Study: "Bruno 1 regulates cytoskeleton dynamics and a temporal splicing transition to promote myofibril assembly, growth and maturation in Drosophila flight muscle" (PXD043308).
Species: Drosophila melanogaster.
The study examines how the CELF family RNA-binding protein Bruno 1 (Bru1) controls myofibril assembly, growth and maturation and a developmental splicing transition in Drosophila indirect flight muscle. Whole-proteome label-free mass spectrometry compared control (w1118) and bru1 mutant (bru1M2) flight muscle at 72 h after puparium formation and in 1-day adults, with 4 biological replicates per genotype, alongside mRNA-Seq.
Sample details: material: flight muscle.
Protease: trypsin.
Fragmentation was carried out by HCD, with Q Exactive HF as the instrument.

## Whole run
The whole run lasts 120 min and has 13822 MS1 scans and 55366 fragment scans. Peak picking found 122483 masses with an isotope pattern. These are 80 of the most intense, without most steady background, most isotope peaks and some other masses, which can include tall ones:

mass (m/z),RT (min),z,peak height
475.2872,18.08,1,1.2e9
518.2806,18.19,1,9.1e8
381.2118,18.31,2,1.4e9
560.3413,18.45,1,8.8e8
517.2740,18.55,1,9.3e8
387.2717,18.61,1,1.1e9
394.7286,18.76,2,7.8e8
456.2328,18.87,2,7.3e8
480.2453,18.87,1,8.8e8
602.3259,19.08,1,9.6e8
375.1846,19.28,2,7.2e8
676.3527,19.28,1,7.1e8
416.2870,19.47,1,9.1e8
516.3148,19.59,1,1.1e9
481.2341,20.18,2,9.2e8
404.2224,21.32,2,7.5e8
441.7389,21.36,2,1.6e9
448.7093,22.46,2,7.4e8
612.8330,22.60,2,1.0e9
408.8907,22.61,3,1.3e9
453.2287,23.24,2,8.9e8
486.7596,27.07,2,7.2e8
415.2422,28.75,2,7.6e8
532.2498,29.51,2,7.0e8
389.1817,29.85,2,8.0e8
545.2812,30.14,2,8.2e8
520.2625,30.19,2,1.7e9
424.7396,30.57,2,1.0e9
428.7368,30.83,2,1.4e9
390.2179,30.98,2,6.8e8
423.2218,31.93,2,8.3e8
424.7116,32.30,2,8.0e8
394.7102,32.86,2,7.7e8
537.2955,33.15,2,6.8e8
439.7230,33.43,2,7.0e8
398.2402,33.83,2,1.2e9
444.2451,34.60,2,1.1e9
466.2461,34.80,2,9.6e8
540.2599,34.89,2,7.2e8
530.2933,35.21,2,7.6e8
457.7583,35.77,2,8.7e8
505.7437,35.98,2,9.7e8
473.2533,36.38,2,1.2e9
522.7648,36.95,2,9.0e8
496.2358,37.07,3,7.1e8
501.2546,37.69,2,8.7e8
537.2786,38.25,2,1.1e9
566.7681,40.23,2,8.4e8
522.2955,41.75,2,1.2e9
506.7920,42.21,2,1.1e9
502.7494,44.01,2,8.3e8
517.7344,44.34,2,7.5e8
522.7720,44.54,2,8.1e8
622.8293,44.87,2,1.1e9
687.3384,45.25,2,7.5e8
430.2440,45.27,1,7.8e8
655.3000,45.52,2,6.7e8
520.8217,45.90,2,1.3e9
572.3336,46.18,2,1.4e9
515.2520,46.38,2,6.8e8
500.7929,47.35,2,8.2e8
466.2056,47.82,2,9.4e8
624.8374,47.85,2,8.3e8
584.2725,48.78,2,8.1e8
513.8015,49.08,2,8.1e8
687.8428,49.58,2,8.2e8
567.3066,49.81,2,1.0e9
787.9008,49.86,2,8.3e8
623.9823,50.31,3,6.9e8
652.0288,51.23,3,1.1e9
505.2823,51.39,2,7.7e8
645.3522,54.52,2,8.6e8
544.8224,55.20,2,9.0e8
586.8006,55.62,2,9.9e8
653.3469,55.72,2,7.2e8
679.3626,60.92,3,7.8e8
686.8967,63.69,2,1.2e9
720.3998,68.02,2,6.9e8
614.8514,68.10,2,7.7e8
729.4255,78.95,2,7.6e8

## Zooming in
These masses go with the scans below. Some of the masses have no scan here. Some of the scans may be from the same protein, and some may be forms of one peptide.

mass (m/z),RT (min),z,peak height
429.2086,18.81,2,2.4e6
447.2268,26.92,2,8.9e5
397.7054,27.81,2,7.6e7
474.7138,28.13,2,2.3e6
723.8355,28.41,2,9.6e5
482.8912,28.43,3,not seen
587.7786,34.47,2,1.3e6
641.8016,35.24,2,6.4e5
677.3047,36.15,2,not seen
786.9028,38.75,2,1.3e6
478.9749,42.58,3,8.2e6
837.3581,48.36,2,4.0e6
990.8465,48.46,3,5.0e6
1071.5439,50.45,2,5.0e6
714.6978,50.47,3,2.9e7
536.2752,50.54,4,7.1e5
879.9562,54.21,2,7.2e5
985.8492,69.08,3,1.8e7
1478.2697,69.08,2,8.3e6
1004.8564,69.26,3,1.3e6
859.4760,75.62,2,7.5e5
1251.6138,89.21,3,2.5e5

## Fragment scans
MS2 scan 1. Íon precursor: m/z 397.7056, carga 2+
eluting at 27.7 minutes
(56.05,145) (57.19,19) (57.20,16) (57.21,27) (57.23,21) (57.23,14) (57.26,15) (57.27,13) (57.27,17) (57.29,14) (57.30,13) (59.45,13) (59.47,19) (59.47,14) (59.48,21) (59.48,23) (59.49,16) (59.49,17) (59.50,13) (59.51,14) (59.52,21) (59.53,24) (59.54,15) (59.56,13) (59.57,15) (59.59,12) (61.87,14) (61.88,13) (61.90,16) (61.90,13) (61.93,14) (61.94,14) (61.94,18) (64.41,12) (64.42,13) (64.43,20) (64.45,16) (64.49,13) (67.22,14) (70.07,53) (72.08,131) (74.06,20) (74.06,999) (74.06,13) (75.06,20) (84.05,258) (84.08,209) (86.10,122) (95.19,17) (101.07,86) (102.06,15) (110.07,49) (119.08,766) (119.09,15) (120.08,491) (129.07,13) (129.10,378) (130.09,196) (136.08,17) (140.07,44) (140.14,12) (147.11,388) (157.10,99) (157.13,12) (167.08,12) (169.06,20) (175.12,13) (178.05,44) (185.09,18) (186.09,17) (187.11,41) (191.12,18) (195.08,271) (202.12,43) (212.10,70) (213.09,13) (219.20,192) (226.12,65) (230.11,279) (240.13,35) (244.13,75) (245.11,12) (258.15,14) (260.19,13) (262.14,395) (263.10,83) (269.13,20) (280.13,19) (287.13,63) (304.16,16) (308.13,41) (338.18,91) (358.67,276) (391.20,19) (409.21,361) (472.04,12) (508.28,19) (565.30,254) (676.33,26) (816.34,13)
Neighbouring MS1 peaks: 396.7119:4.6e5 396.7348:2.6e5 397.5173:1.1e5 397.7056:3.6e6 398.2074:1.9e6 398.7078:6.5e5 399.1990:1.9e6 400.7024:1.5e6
Peak assignments:
- 74.06: a1
- 120.08: imm F
- 262.14: y2
- 147.11: y1
- 129.10: y1-H2O
- 409.21: y3
- 230.11: b2
- 84.05: imm Q-NH3
- 565.30: y5
- 84.08: imm K-NH3
- 130.09: y1-NH3
- 72.08: imm V
- 157.10: internal GV
- 338.18: y6-H2O++
- 101.07: imm Q
- 263.10: internal FD
- 244.13: y2-H2O
- 212.10: b2-H2O
- 287.13: b3
- 202.12: a2
- 676.33: y6-NH3
- 269.13: b3-H2O
- 391.20: y3-H2O
- 508.28: y4
- 186.09: internal QG
- 304.16: internal GVF
- 213.09: b2-NH3
- 245.11: y2-NH3
Peptide: TQGVFDK (confidence 0.99)

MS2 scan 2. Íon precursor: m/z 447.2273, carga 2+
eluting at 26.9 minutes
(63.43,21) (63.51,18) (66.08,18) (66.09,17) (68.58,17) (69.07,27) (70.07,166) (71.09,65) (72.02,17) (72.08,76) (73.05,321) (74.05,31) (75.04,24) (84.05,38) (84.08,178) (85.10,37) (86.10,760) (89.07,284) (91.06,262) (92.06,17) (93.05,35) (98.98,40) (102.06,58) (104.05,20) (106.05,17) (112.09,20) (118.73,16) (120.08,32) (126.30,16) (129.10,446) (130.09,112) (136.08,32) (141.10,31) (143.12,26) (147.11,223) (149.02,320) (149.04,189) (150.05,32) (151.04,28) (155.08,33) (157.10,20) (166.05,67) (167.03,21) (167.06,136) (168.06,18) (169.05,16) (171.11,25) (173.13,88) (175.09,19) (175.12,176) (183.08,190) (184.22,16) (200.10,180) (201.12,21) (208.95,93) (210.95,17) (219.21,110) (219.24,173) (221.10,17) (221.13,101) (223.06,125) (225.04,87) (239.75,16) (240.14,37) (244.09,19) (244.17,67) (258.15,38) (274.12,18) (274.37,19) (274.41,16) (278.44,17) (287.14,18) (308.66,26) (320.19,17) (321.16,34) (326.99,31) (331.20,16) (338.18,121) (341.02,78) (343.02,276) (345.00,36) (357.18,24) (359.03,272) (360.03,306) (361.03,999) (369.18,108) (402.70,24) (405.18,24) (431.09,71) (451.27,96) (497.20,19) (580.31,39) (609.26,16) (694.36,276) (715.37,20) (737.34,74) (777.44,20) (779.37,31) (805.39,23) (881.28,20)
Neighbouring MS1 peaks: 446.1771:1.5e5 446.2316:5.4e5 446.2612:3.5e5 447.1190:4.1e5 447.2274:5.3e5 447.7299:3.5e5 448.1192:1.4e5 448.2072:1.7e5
Peak assignments:
- 86.10: imm L/I
- 694.36: y5
- 183.08: b2-NH3
- 200.10: b2
- 175.12: y1
- 338.18: y2
- 451.27: y3
- 102.06: imm E
- 580.31: y4
- 84.05: imm E-H2O
- 321.16: y2-NH3
- 136.08: imm Y
- 402.70: y6-H2O++
- 357.18: internal NEI
- 805.39: y6-NH3
- 112.09: imm R-NH3
Peptide: AQNEIYR (confidence 0.98)

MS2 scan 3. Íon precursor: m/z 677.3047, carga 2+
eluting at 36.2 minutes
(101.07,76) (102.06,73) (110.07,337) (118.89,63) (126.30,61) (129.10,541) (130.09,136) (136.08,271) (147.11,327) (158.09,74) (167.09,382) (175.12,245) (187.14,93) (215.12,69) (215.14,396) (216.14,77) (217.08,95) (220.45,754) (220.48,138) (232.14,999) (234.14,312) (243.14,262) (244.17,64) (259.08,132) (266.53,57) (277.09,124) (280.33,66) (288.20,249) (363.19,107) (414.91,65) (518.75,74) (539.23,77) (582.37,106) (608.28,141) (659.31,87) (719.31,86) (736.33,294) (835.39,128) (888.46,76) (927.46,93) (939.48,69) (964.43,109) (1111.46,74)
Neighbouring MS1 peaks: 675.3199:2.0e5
Peak assignments:
- 129.10: y1-H2O
- 215.14: a2
- 147.11: y1
- 234.14: y2
- 736.33: y6
- 243.14: b2
- 608.28: y5
- 130.09: y1-NH3
- 835.39: y7
- 964.43: y8
- 363.19: y3
- 719.31: y6-NH3
- 101.07: imm Q
- 1111.46: y9
- 102.06: imm E
Peptide: IEM(+15.99)EVQNMESK (confidence 0.99)

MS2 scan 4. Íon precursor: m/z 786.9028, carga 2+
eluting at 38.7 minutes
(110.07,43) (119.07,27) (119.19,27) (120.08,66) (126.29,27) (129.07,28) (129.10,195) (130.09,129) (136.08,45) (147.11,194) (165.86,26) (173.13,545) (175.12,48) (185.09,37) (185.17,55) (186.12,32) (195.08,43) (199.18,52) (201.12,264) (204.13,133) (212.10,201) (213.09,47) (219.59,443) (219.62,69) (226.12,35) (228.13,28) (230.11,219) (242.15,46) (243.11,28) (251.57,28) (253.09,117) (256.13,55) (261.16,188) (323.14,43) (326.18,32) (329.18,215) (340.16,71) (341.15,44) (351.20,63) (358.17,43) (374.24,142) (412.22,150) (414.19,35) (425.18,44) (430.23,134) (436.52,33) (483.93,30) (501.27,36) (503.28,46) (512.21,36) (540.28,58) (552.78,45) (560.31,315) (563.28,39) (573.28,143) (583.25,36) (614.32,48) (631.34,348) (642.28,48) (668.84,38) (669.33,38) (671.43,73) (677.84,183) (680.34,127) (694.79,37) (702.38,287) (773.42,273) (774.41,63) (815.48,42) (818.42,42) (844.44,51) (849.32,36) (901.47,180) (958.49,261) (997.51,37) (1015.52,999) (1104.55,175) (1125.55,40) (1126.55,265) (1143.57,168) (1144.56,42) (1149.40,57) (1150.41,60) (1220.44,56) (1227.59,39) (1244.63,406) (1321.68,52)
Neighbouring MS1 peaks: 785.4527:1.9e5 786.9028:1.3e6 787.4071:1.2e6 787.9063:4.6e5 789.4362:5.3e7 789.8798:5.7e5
Peak assignments:
- 1015.52: y12
- 173.13: a2
- 1244.63: y14
- 631.34: y6
- 560.31: y5
- 702.38: y7
- 773.42: y8
- 1126.55: y13-NH3
- 201.12: b2
- 958.49: y11
- 230.11: internal QT
- 329.18: b3
- 212.10: internal QT-H2O
- 129.10: y1-H2O
- 147.11: y1
- 261.16: y2
- 677.84: y15-H2O++
- 901.47: y10
- 1143.57: y13
- 412.22: b4-H2O
- 374.24: y3
- 430.23: b4
- 130.09: y1-NH3
- 540.28: b5-H2O
- 844.44: y9
- 614.32: y6-NH3
- 242.15: internal LQ
- 503.28: y4
- 1125.55: y13-H2O
- 1227.59: y14-NH3
- 563.28: y13-H2O++
- 997.51: y12-H2O
- 228.13: internal LN
- 129.07: internal GA
Peptide: SLQTQGGGAAAAGELNK (confidence 0.99)

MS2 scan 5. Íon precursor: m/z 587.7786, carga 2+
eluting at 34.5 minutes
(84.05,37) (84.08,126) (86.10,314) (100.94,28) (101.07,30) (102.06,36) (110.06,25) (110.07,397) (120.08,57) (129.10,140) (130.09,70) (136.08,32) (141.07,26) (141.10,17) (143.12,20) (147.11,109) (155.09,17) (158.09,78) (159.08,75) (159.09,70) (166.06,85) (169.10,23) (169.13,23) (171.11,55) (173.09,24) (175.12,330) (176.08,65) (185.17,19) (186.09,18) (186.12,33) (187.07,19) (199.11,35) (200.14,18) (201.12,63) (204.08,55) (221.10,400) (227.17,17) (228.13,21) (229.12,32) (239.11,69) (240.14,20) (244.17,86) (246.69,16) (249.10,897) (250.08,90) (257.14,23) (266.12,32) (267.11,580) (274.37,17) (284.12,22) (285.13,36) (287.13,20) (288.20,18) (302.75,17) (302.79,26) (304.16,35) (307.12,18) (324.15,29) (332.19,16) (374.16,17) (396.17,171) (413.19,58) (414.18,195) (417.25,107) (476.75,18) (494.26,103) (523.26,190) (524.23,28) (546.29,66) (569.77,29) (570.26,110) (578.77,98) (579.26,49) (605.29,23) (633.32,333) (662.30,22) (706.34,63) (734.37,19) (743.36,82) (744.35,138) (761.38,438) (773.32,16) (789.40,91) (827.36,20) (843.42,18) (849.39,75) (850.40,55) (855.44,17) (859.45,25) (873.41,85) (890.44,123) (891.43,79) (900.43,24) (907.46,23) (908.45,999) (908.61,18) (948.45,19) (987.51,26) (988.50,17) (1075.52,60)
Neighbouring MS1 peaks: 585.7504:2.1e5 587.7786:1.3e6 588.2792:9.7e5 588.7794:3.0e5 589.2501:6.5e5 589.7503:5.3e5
Peak assignments:
- 908.45: y7
- 249.10: b2-H2O
- 267.11: b2
- 761.38: y6
- 110.07: imm H
- 633.32: y5
- 175.12: y1
- 86.10: imm L/I
- 414.18: b3
- 523.26: y8++
- 396.17: b3-H2O
- 744.35: y6-NH3
- 890.44: y7-H2O
- 417.25: y3
- 578.77: precursor-H2O++
- 743.36: y6-H2O
- 891.43: y7-NH3
- 158.09: y1-NH3
- 239.11: a2
- 546.29: y4
- 413.19: internal HFQ
- 120.08: imm F
- 579.26: precursor-NH3++
- 84.05: imm E-H2O
- 285.13: internal HF
- 102.06: a1
- 304.16: y2
- 101.07: imm Q
- 524.23: b4-H2O
- 257.14: internal HF-CO
- 287.13: y2-NH3
Peptide: EHFQSELER (confidence 0.99)

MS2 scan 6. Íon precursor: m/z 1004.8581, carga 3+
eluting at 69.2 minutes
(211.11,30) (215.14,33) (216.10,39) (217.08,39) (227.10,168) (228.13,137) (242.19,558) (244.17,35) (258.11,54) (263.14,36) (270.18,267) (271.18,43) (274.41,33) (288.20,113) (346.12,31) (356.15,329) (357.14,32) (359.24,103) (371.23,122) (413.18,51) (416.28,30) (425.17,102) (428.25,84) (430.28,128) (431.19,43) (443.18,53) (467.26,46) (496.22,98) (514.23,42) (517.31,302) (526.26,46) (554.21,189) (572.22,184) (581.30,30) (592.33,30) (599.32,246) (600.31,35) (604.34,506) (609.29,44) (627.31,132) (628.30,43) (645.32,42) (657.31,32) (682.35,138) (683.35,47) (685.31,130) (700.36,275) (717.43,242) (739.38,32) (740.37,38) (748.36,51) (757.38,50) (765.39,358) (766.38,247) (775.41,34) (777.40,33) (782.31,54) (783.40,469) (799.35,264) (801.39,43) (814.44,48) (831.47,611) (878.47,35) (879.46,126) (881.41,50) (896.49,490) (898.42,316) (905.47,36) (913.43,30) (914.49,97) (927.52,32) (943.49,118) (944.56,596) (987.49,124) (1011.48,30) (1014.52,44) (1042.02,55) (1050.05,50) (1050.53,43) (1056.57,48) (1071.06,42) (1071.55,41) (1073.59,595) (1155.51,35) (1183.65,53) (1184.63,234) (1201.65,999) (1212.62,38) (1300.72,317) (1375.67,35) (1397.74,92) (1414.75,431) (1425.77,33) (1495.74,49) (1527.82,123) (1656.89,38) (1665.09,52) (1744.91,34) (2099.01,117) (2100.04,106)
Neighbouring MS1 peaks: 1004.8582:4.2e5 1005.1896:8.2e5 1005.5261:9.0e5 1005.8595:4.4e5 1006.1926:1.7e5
Peak assignments:
- 1201.65: y11
- 831.47: y8
- 944.56: y9
- 1073.59: y10
- 242.19: a2
- 604.34: y6
- 896.49: b8-H2O
- 783.40: b7-H2O
- 1414.75: y13
- 356.15: internal PEE
- 1300.72: y12
- 517.31: y5
- 700.36: b6
- 270.18: b2
- 599.32: b5
- 717.43: y7
- 1184.63: y11-NH3
- 572.22: internal PEESE
- 227.10: internal PE
- 682.35: b6-H2O
- 228.13: internal LN
- 685.31: internal PEESEL
- 430.28: y4
- 1527.82: y14
- 371.23: b3
- 288.20: y2
- 359.24: y3
- 914.49: b8
- 1397.74: y13-NH3
- 428.25: internal LNLS
- 258.11: internal QE
- 1183.65: y11-H2O
- 443.18: internal PEES
- 1050.05: y19++
- 1056.57: y10-NH3
- 814.44: y8-NH3
- 683.35: b6-NH3
- 467.26: b4-H2O
- 271.18: y2-NH3
- 431.19: internal TNNT
- 216.10: internal TN
- 217.08: internal ES
- 1656.89: y15
- 215.14: internal IT
- 927.52: y9-NH3
- 346.12: internal EES
- 592.33: y11-H2O++
- 581.30: b5-H2O
Peptide: (+57.02)-VITNNTTLPEESELNVQELNLSSAALR (confidence 0.75); something else (confidence 0.25)

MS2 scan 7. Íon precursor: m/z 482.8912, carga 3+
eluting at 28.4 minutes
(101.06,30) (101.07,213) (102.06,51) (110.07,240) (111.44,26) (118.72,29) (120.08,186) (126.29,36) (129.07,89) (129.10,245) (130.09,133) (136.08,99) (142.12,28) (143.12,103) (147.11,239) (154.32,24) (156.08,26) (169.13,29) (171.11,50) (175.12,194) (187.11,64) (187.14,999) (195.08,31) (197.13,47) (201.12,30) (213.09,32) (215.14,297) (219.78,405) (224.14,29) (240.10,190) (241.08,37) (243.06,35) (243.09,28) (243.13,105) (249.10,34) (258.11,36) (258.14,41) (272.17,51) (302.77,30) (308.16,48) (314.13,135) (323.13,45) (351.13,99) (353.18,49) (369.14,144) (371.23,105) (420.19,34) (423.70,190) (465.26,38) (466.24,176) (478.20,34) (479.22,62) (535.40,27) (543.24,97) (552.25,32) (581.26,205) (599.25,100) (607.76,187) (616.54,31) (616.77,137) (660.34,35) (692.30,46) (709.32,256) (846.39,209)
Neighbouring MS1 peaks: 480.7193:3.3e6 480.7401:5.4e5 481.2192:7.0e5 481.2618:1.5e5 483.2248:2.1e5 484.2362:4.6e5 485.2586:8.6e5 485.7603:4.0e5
Peak assignments:
- 187.14: a2
- 215.14: b2
- 709.32: y5
- 110.07: imm H
- 101.07: imm Q
- 846.39: y6
- 581.26: y4
- 175.12: y1
- 240.10: internal EQ-H2O
- 423.70: y6++
- 607.76: y9-H2O++
- 466.24: y3
- 616.77: y9++
- 243.13: internal LE
- 136.08: imm Y
- 543.24: y8-H2O++
- 102.06: imm E
- 197.13: b2-H2O
- 692.30: y5-NH3
- 258.11: internal EQ
- 552.25: y8++
Peptide: TLEEQHQDYQR (confidence 0.99)

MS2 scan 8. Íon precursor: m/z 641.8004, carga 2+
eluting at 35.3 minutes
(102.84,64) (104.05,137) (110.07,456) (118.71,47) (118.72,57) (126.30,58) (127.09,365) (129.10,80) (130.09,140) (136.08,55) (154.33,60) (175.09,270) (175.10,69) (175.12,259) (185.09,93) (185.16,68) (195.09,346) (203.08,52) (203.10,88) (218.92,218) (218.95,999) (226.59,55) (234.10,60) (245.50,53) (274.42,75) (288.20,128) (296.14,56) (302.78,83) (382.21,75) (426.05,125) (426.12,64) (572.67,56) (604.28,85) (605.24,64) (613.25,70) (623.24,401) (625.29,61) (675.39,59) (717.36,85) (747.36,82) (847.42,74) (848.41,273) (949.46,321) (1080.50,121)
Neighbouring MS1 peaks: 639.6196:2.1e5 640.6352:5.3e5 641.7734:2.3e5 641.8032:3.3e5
Peak assignments:
- 949.46: y8
- 848.41: y7
- 175.12: y1
- 104.05: imm M
- 1080.50: y9
- 185.09: b2-H2O
- 203.10: b2
- 747.36: y6
Peptide: TTMTTSQELDR (confidence 0.98)

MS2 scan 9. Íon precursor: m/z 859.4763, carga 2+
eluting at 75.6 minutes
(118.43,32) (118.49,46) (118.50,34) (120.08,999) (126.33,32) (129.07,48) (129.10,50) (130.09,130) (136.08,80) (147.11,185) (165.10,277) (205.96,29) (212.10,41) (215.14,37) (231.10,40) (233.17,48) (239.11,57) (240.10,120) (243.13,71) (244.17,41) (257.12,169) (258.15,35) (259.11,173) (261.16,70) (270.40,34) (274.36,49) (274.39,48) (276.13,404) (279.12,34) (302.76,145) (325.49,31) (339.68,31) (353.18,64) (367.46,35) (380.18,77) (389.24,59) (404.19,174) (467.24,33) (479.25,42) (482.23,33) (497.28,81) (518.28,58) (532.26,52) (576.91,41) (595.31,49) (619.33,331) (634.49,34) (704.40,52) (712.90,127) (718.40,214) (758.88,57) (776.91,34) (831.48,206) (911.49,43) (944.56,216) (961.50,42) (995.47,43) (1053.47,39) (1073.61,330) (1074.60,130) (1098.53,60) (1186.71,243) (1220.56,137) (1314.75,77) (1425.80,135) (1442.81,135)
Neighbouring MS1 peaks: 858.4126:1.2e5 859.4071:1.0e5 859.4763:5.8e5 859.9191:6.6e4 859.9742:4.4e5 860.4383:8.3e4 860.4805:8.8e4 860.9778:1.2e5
Peak assignments:
- 120.08: imm F
- 276.13: b2
- 619.33: y5
- 1073.61: y9
- 1186.71: y10
- 944.56: y8
- 718.40: y6
- 831.48: y7
- 147.11: y1
- 404.19: b3
- 259.11: b2-NH3
- 257.12: internal QQ
- 1442.81: b12
- 1425.80: y12-NH3
- 130.09: y1-NH3
- 712.90: y12-H2O++
- 1314.75: y11
- 243.13: internal LE
- 389.24: y3
- 518.28: y4
- 532.26: b4
- 129.10: y1-H2O
- 231.10: internal TE
- 215.14: internal LE-CO
- 258.15: y2-H2O
Peptide: FQQQLELLVTELEK (confidence 0.99)

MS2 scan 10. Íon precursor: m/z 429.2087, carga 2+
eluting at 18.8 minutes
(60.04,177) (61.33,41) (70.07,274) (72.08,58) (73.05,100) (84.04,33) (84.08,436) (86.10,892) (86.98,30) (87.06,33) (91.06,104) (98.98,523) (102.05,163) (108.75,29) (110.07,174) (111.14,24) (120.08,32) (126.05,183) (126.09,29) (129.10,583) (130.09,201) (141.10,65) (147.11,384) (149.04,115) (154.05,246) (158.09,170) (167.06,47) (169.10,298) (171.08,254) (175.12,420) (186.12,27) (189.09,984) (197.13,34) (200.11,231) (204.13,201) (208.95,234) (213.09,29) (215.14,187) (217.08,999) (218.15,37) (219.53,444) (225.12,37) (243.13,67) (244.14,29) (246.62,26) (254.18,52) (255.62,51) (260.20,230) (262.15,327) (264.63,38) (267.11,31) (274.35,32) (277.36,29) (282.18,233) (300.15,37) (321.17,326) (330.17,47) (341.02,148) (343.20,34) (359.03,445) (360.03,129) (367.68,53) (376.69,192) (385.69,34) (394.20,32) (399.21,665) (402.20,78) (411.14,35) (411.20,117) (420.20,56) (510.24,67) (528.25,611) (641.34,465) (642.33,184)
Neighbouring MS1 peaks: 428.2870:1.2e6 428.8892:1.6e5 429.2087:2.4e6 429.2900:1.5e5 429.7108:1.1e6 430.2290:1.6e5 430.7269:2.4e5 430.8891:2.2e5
Peak assignments:
- 217.08: b2
- 189.09: a2
- 86.10: imm L/I
- 399.21: y3
- 528.25: y4
- 641.34: y5
- 175.12: y1
- 262.15: y2
- 321.17: y5++
- 376.69: y6-H2O++
- 60.04: a1
- 110.07: imm H
- 158.09: y1-NH3
- 102.05: imm E
- 510.24: y4-H2O
- 420.20: precursor-H2O++
- 255.62: y4-H2O++
- 330.17: b3
- 264.63: y4++
- 385.69: y6++
- 84.04: imm E-H2O
- 267.11: internal EH
- 244.14: y2-H2O
Peptide: SELEHSR (confidence 0.99)

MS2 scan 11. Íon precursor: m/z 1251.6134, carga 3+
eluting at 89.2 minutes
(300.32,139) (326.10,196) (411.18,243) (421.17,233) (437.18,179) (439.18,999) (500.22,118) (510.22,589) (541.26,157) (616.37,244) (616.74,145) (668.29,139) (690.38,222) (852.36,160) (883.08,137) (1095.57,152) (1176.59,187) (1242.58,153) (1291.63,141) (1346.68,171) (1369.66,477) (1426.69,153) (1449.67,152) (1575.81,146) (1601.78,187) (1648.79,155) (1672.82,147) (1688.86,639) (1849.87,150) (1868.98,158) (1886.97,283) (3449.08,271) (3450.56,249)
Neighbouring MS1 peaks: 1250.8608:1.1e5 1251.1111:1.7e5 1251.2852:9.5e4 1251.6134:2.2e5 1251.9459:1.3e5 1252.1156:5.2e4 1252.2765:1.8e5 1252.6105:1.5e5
Peak assignments: none made
Peptide: unassigned

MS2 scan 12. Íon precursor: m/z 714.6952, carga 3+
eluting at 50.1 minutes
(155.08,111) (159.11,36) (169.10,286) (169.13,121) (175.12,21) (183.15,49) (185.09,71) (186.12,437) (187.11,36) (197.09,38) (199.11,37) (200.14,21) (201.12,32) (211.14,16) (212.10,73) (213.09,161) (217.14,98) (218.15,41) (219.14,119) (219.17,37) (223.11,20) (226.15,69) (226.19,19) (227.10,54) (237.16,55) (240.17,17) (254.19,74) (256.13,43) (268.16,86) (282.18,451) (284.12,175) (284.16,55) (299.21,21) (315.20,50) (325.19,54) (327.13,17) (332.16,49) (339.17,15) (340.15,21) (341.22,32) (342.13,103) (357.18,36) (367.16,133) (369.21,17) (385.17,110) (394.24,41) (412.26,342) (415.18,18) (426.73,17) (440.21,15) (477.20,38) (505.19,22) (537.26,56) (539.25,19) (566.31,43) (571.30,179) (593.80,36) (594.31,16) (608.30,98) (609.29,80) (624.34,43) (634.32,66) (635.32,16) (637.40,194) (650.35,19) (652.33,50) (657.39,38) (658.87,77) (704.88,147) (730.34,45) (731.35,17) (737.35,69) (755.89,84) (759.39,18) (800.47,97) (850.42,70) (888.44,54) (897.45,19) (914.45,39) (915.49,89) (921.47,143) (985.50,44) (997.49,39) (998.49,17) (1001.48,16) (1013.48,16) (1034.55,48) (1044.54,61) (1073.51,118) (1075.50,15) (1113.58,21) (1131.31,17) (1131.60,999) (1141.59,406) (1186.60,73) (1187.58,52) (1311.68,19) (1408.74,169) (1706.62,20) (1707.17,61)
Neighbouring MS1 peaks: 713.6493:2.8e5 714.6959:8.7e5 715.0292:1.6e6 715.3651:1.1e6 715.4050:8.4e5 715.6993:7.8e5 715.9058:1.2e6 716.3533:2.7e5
Peak assignments:
- 1141.59: y10
- 412.26: y4
- 169.10: b2-H2O
- 637.40: y6
- 571.30: y10++
- 284.12: internal PDA
- 1408.74: y13
- 704.88: y13++
- 385.17: internal PDAT
- 342.13: internal PED
- 800.47: y7
- 915.49: y8
- 268.16: internal PGL
- 609.29: internal PGLPED
- 1044.54: y9
- 888.44: y17-NH3++
- 315.20: y3
- 332.16: b3-H2O
- 730.34: internal PEDYPK
- 256.13: internal TPG
- 394.24: y4-H2O
- 218.15: y2
- 914.45: b17++
- 187.11: b2
- 159.11: a2
- 201.12: y2-NH3
- 505.19: internal PEDY
- 200.14: y2-H2O
- 539.25: internal PDATPG
- 1311.68: y12
- 998.49: b19++
- 369.21: internal TPGL
- 1001.48: b10
- 1013.48: y19-NH3++
Peptide: VSYPDATPGLPEDYPKPPAK (confidence 0.99)

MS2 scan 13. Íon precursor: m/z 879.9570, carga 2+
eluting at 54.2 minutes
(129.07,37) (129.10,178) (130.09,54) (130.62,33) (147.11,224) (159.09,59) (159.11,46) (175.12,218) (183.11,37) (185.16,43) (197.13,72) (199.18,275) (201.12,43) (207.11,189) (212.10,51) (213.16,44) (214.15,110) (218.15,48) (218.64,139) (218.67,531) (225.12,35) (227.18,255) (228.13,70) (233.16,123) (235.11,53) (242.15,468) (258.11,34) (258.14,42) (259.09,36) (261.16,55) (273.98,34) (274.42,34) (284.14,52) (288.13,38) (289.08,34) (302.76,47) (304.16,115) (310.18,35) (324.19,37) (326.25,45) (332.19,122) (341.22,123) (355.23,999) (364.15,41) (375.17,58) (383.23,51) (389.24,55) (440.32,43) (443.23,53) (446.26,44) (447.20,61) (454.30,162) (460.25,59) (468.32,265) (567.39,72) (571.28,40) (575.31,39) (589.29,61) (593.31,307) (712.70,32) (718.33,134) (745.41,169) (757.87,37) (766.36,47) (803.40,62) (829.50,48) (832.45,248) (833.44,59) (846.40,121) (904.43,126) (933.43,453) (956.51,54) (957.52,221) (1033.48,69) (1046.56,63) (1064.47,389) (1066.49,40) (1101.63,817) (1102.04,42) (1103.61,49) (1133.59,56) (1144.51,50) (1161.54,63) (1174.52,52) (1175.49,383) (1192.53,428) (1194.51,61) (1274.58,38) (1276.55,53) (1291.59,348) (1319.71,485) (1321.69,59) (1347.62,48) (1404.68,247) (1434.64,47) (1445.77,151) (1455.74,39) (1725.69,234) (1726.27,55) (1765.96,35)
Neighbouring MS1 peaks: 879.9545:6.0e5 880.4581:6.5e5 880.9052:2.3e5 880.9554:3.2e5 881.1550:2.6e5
Peak assignments:
- 355.23: b3
- 242.15: internal LQ
- 933.43: y8
- 1192.53: y10
- 1064.47: y9
- 1175.49: y10-NH3
- 1291.59: y11
- 199.18: a2
- 468.32: b4
- 227.18: b2
- 1404.68: y12
- 147.11: y1
- 129.10: y1-H2O
- 454.30: internal LQLV
- 718.33: y6
- 341.22: internal QLV
- 332.19: y3
- 846.40: y7
- 214.15: internal LQ-CO
- 567.39: b5
- 228.13: internal VQ
- 589.29: y5
- 460.25: y4
- 130.09: y1-NH3
- 443.23: y4-NH3
- 1174.52: y10-H2O
- 218.15: y2
- 213.16: internal LV
- 201.12: y2-NH3
- 185.16: internal LV-CO
- 440.32: a4
- 571.28: y5-H2O
- 1274.58: y11-NH3
- 757.87: y13-H2O++
- 259.09: internal EE
- 258.11: internal QE
Peptide: LLQLVQMSQEEQNAK (confidence 0.99)

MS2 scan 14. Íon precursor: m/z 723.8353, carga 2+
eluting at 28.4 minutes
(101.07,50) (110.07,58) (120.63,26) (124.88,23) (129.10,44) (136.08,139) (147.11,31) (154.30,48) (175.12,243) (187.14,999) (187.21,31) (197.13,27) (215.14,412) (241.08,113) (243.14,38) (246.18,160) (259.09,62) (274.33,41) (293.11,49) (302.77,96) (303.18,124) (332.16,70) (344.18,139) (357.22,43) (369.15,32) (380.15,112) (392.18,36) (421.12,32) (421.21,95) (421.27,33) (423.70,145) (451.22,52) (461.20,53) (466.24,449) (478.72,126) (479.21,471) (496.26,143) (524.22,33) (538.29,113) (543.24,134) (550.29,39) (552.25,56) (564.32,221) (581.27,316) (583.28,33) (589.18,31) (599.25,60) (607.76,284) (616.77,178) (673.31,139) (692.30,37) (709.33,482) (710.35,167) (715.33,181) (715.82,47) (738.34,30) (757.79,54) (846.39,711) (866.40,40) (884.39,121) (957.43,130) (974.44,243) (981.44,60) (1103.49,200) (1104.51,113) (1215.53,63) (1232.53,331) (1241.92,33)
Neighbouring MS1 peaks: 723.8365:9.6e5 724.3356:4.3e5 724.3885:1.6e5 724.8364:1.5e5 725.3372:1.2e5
The same neutral mass as scan 7, at another charge and at about the same time. The peaks in common include that scan's y1, y3, y4, y5, y6, y6++, y8++ and y9++.
Peak assignments:
- 187.14: a2
- 846.39: y6
- 709.33: y5
- 479.21: y7-NH3++
- 466.24: y3
- 215.14: b2
- 1232.53: y9
- 581.27: y4
- 607.76: y9-H2O++
- 175.12: y1
- 974.44: y7
- 1103.49: y8
- 715.33: precursor-NH3++
- 616.77: y9++
- 710.35: a6
- 423.70: y6++
- 344.18: b3
- 136.08: imm Y
- 673.31: y10++
- 543.24: y8-H2O++
- 957.43: y7-NH3
- 478.72: y7-H2O++
- 303.18: y2
- 241.08: internal EE-H2O
- 259.09: internal EE
- 981.44: b8
- 110.07: imm H
- 552.25: y8++
- 101.07: imm Q
- 866.40: b7
- 243.14: internal LE
- 692.30: y5-NH3
- 583.28: b5-H2O
- 738.34: b6
- 197.13: b2-H2O
Peptide: TLEEQHQDYQR (confidence 0.99)

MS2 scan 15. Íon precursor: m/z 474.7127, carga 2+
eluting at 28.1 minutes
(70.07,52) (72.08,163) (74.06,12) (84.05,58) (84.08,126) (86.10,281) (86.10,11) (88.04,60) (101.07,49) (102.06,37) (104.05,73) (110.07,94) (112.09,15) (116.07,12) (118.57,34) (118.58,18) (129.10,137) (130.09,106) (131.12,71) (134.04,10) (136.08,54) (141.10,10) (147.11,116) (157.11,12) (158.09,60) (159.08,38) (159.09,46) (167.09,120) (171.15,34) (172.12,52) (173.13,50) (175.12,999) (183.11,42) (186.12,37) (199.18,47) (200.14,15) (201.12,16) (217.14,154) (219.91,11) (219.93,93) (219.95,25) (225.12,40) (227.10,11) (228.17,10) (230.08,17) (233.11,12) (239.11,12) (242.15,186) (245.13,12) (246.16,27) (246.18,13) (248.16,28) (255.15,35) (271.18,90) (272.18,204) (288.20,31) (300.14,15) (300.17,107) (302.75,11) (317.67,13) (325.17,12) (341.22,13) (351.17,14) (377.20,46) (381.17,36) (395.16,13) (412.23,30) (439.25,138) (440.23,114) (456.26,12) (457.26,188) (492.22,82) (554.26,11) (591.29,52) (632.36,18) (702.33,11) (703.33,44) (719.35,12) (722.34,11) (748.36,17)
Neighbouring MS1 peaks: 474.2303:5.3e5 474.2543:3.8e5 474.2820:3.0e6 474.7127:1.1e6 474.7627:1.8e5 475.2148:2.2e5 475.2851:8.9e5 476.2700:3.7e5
Peak assignments:
- 175.12: y1
- 72.08: imm V
- 492.22: y4
- 104.05: imm M
- 88.04: a1
- 158.09: y1-NH3
- 84.05: imm Q-NH3
- 591.29: y5
- 101.07: imm Q
- 377.20: y3
- 246.16: y2
- 230.08: b2
- 112.09: imm R-NH3
- 351.17: y6-H2O++
- 719.35: y6
- 157.11: y1-H2O
Peptide: DNQVDMAR (confidence 0.90)

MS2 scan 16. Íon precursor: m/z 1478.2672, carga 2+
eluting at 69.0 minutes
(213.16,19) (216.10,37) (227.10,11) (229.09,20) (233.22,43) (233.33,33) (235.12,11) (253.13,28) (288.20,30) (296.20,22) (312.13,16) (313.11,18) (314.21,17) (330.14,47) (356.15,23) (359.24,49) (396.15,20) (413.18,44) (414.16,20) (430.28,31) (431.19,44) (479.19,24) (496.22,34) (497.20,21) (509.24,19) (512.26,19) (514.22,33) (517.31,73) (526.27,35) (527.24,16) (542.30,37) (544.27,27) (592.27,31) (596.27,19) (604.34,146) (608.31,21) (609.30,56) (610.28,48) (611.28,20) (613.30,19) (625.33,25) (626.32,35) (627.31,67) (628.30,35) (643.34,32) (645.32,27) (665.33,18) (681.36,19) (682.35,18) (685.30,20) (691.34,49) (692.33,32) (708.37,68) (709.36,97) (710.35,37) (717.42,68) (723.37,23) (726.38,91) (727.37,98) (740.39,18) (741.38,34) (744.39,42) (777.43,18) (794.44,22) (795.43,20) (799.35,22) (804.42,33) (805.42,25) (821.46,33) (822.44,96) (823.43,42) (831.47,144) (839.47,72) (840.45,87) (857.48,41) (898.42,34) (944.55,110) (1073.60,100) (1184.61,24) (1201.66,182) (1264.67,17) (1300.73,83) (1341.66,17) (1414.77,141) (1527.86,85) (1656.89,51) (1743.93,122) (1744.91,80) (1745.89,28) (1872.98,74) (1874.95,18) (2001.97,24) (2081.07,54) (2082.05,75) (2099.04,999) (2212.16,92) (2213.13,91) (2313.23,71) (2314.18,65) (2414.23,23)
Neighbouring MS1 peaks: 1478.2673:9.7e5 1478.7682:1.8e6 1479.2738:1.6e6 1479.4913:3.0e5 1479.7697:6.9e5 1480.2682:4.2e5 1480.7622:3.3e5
Peak assignments:
- 2099.04: y19
- 1201.66: y11
- 604.34: y6
- 831.47: y8
- 1414.77: y13
- 1743.93: y16
- 944.55: y9
- 1073.60: y10
- 727.37: b7-NH3
- 2212.16: y20
- 726.38: b7-H2O
- 840.45: b8-NH3
- 1527.86: y14
- 1300.73: y12
- 2082.05: y19-NH3
- 1872.98: y17
- 517.31: y5
- 839.47: b8-H2O
- 2313.23: y21
- 717.42: y7
- 2081.07: y19-H2O
- 1656.89: y15
- 359.24: y3
- 330.14: internal TNN
- 431.19: internal TNNT
- 744.39: b7
- 857.48: b8
- 216.10: internal TN
- 542.30: b5
- 626.32: b6-NH3
- 643.34: b6
- 430.28: y4
- 288.20: y2
- 625.33: b6-H2O
- 2001.97: y18
- 1184.61: y11-NH3
- 2414.23: y22
- 356.15: internal PEE
- 296.20: b3-H2O
- 229.09: internal NN
- 685.30: internal PEESEL
- 213.16: b2
- 314.21: b3
- 312.13: internal TNN-H2O
- 227.10: internal PE
Peptide: VITNNTTLPEESELNVQELNLSSAALR (confidence 0.99)

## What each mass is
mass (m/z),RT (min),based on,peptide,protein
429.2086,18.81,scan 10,SELEHSR,brp
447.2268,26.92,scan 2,AQNEIYR,brp
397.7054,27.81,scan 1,TQGVFDK,NADH dehydrogenase [ubiquinone] 1 alpha subcomplex subunit 8 (B3DML8)
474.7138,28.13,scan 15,DNQVDMAR,brp
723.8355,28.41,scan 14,TLEEQHQDYQR,brp
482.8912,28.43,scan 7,TLEEQHQDYQR,brp
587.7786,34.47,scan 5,EHFQSELER,brp
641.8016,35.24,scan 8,TTMTTSQELDR,brp
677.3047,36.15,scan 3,IEM(+15.99)EVQNMESK,brp
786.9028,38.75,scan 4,SLQTQGGGAAAAGELNK,brp
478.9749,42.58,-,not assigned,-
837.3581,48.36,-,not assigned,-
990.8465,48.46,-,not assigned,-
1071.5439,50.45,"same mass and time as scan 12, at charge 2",VSYPDATPGLPEDYPKPPAK,NADH dehydrogenase [ubiquinone] 1 alpha subcomplex subunit 8 (B3DML8)
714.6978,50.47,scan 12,VSYPDATPGLPEDYPKPPAK,NADH dehydrogenase [ubiquinone] 1 alpha subcomplex subunit 8 (B3DML8)
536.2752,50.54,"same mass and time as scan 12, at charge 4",VSYPDATPGLPEDYPKPPAK,NADH dehydrogenase [ubiquinone] 1 alpha subcomplex subunit 8 (B3DML8)
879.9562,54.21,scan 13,LLQLVQMSQEEQNAK,brp
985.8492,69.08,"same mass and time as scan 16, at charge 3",VITNNTTLPEESELNVQELNLSSAALR,NADH dehydrogenase [ubiquinone] 1 alpha subcomplex subunit 8 (B3DML8)
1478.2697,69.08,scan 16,VITNNTTLPEESELNVQELNLSSAALR,NADH dehydrogenase [ubiquinone] 1 alpha subcomplex subunit 8 (B3DML8)
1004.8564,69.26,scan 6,(+57.02)-VITNNTTLPEESELNVQELNLSSAALR (uncertain),"NADH dehydrogenase [ubiquinone] 1 alpha subcomplex subunit 8 (B3DML8), if the peptide is right"
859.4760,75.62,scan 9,FQQQLELLVTELEK,brp
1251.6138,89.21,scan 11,not assigned,-

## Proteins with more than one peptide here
- Scans 1, 12 and 16: 3 peptides of NADH dehydrogenase [ubiquinone] 1 alpha subcomplex subunit 8 (CG3683-RA, B3DML8). These scans cover residues 27-53, 131-137 and 172-191 of its 200 residues. Scan 6 may belong here too.
- Scans 2, 3, 4, 5, 7, 8, 9, 10, 13, 14 and 15: 10 peptides of Bruchpilot, isoform N (brp, A0ACD4DAP6). These scans cover residues 806-816, 906-913, 1074-1084, 1393-1399, 1465-1471, 1489-1497, 1602-1612, 2003-2016, 2139-2155 and 2188-2202 of its 2243 residues.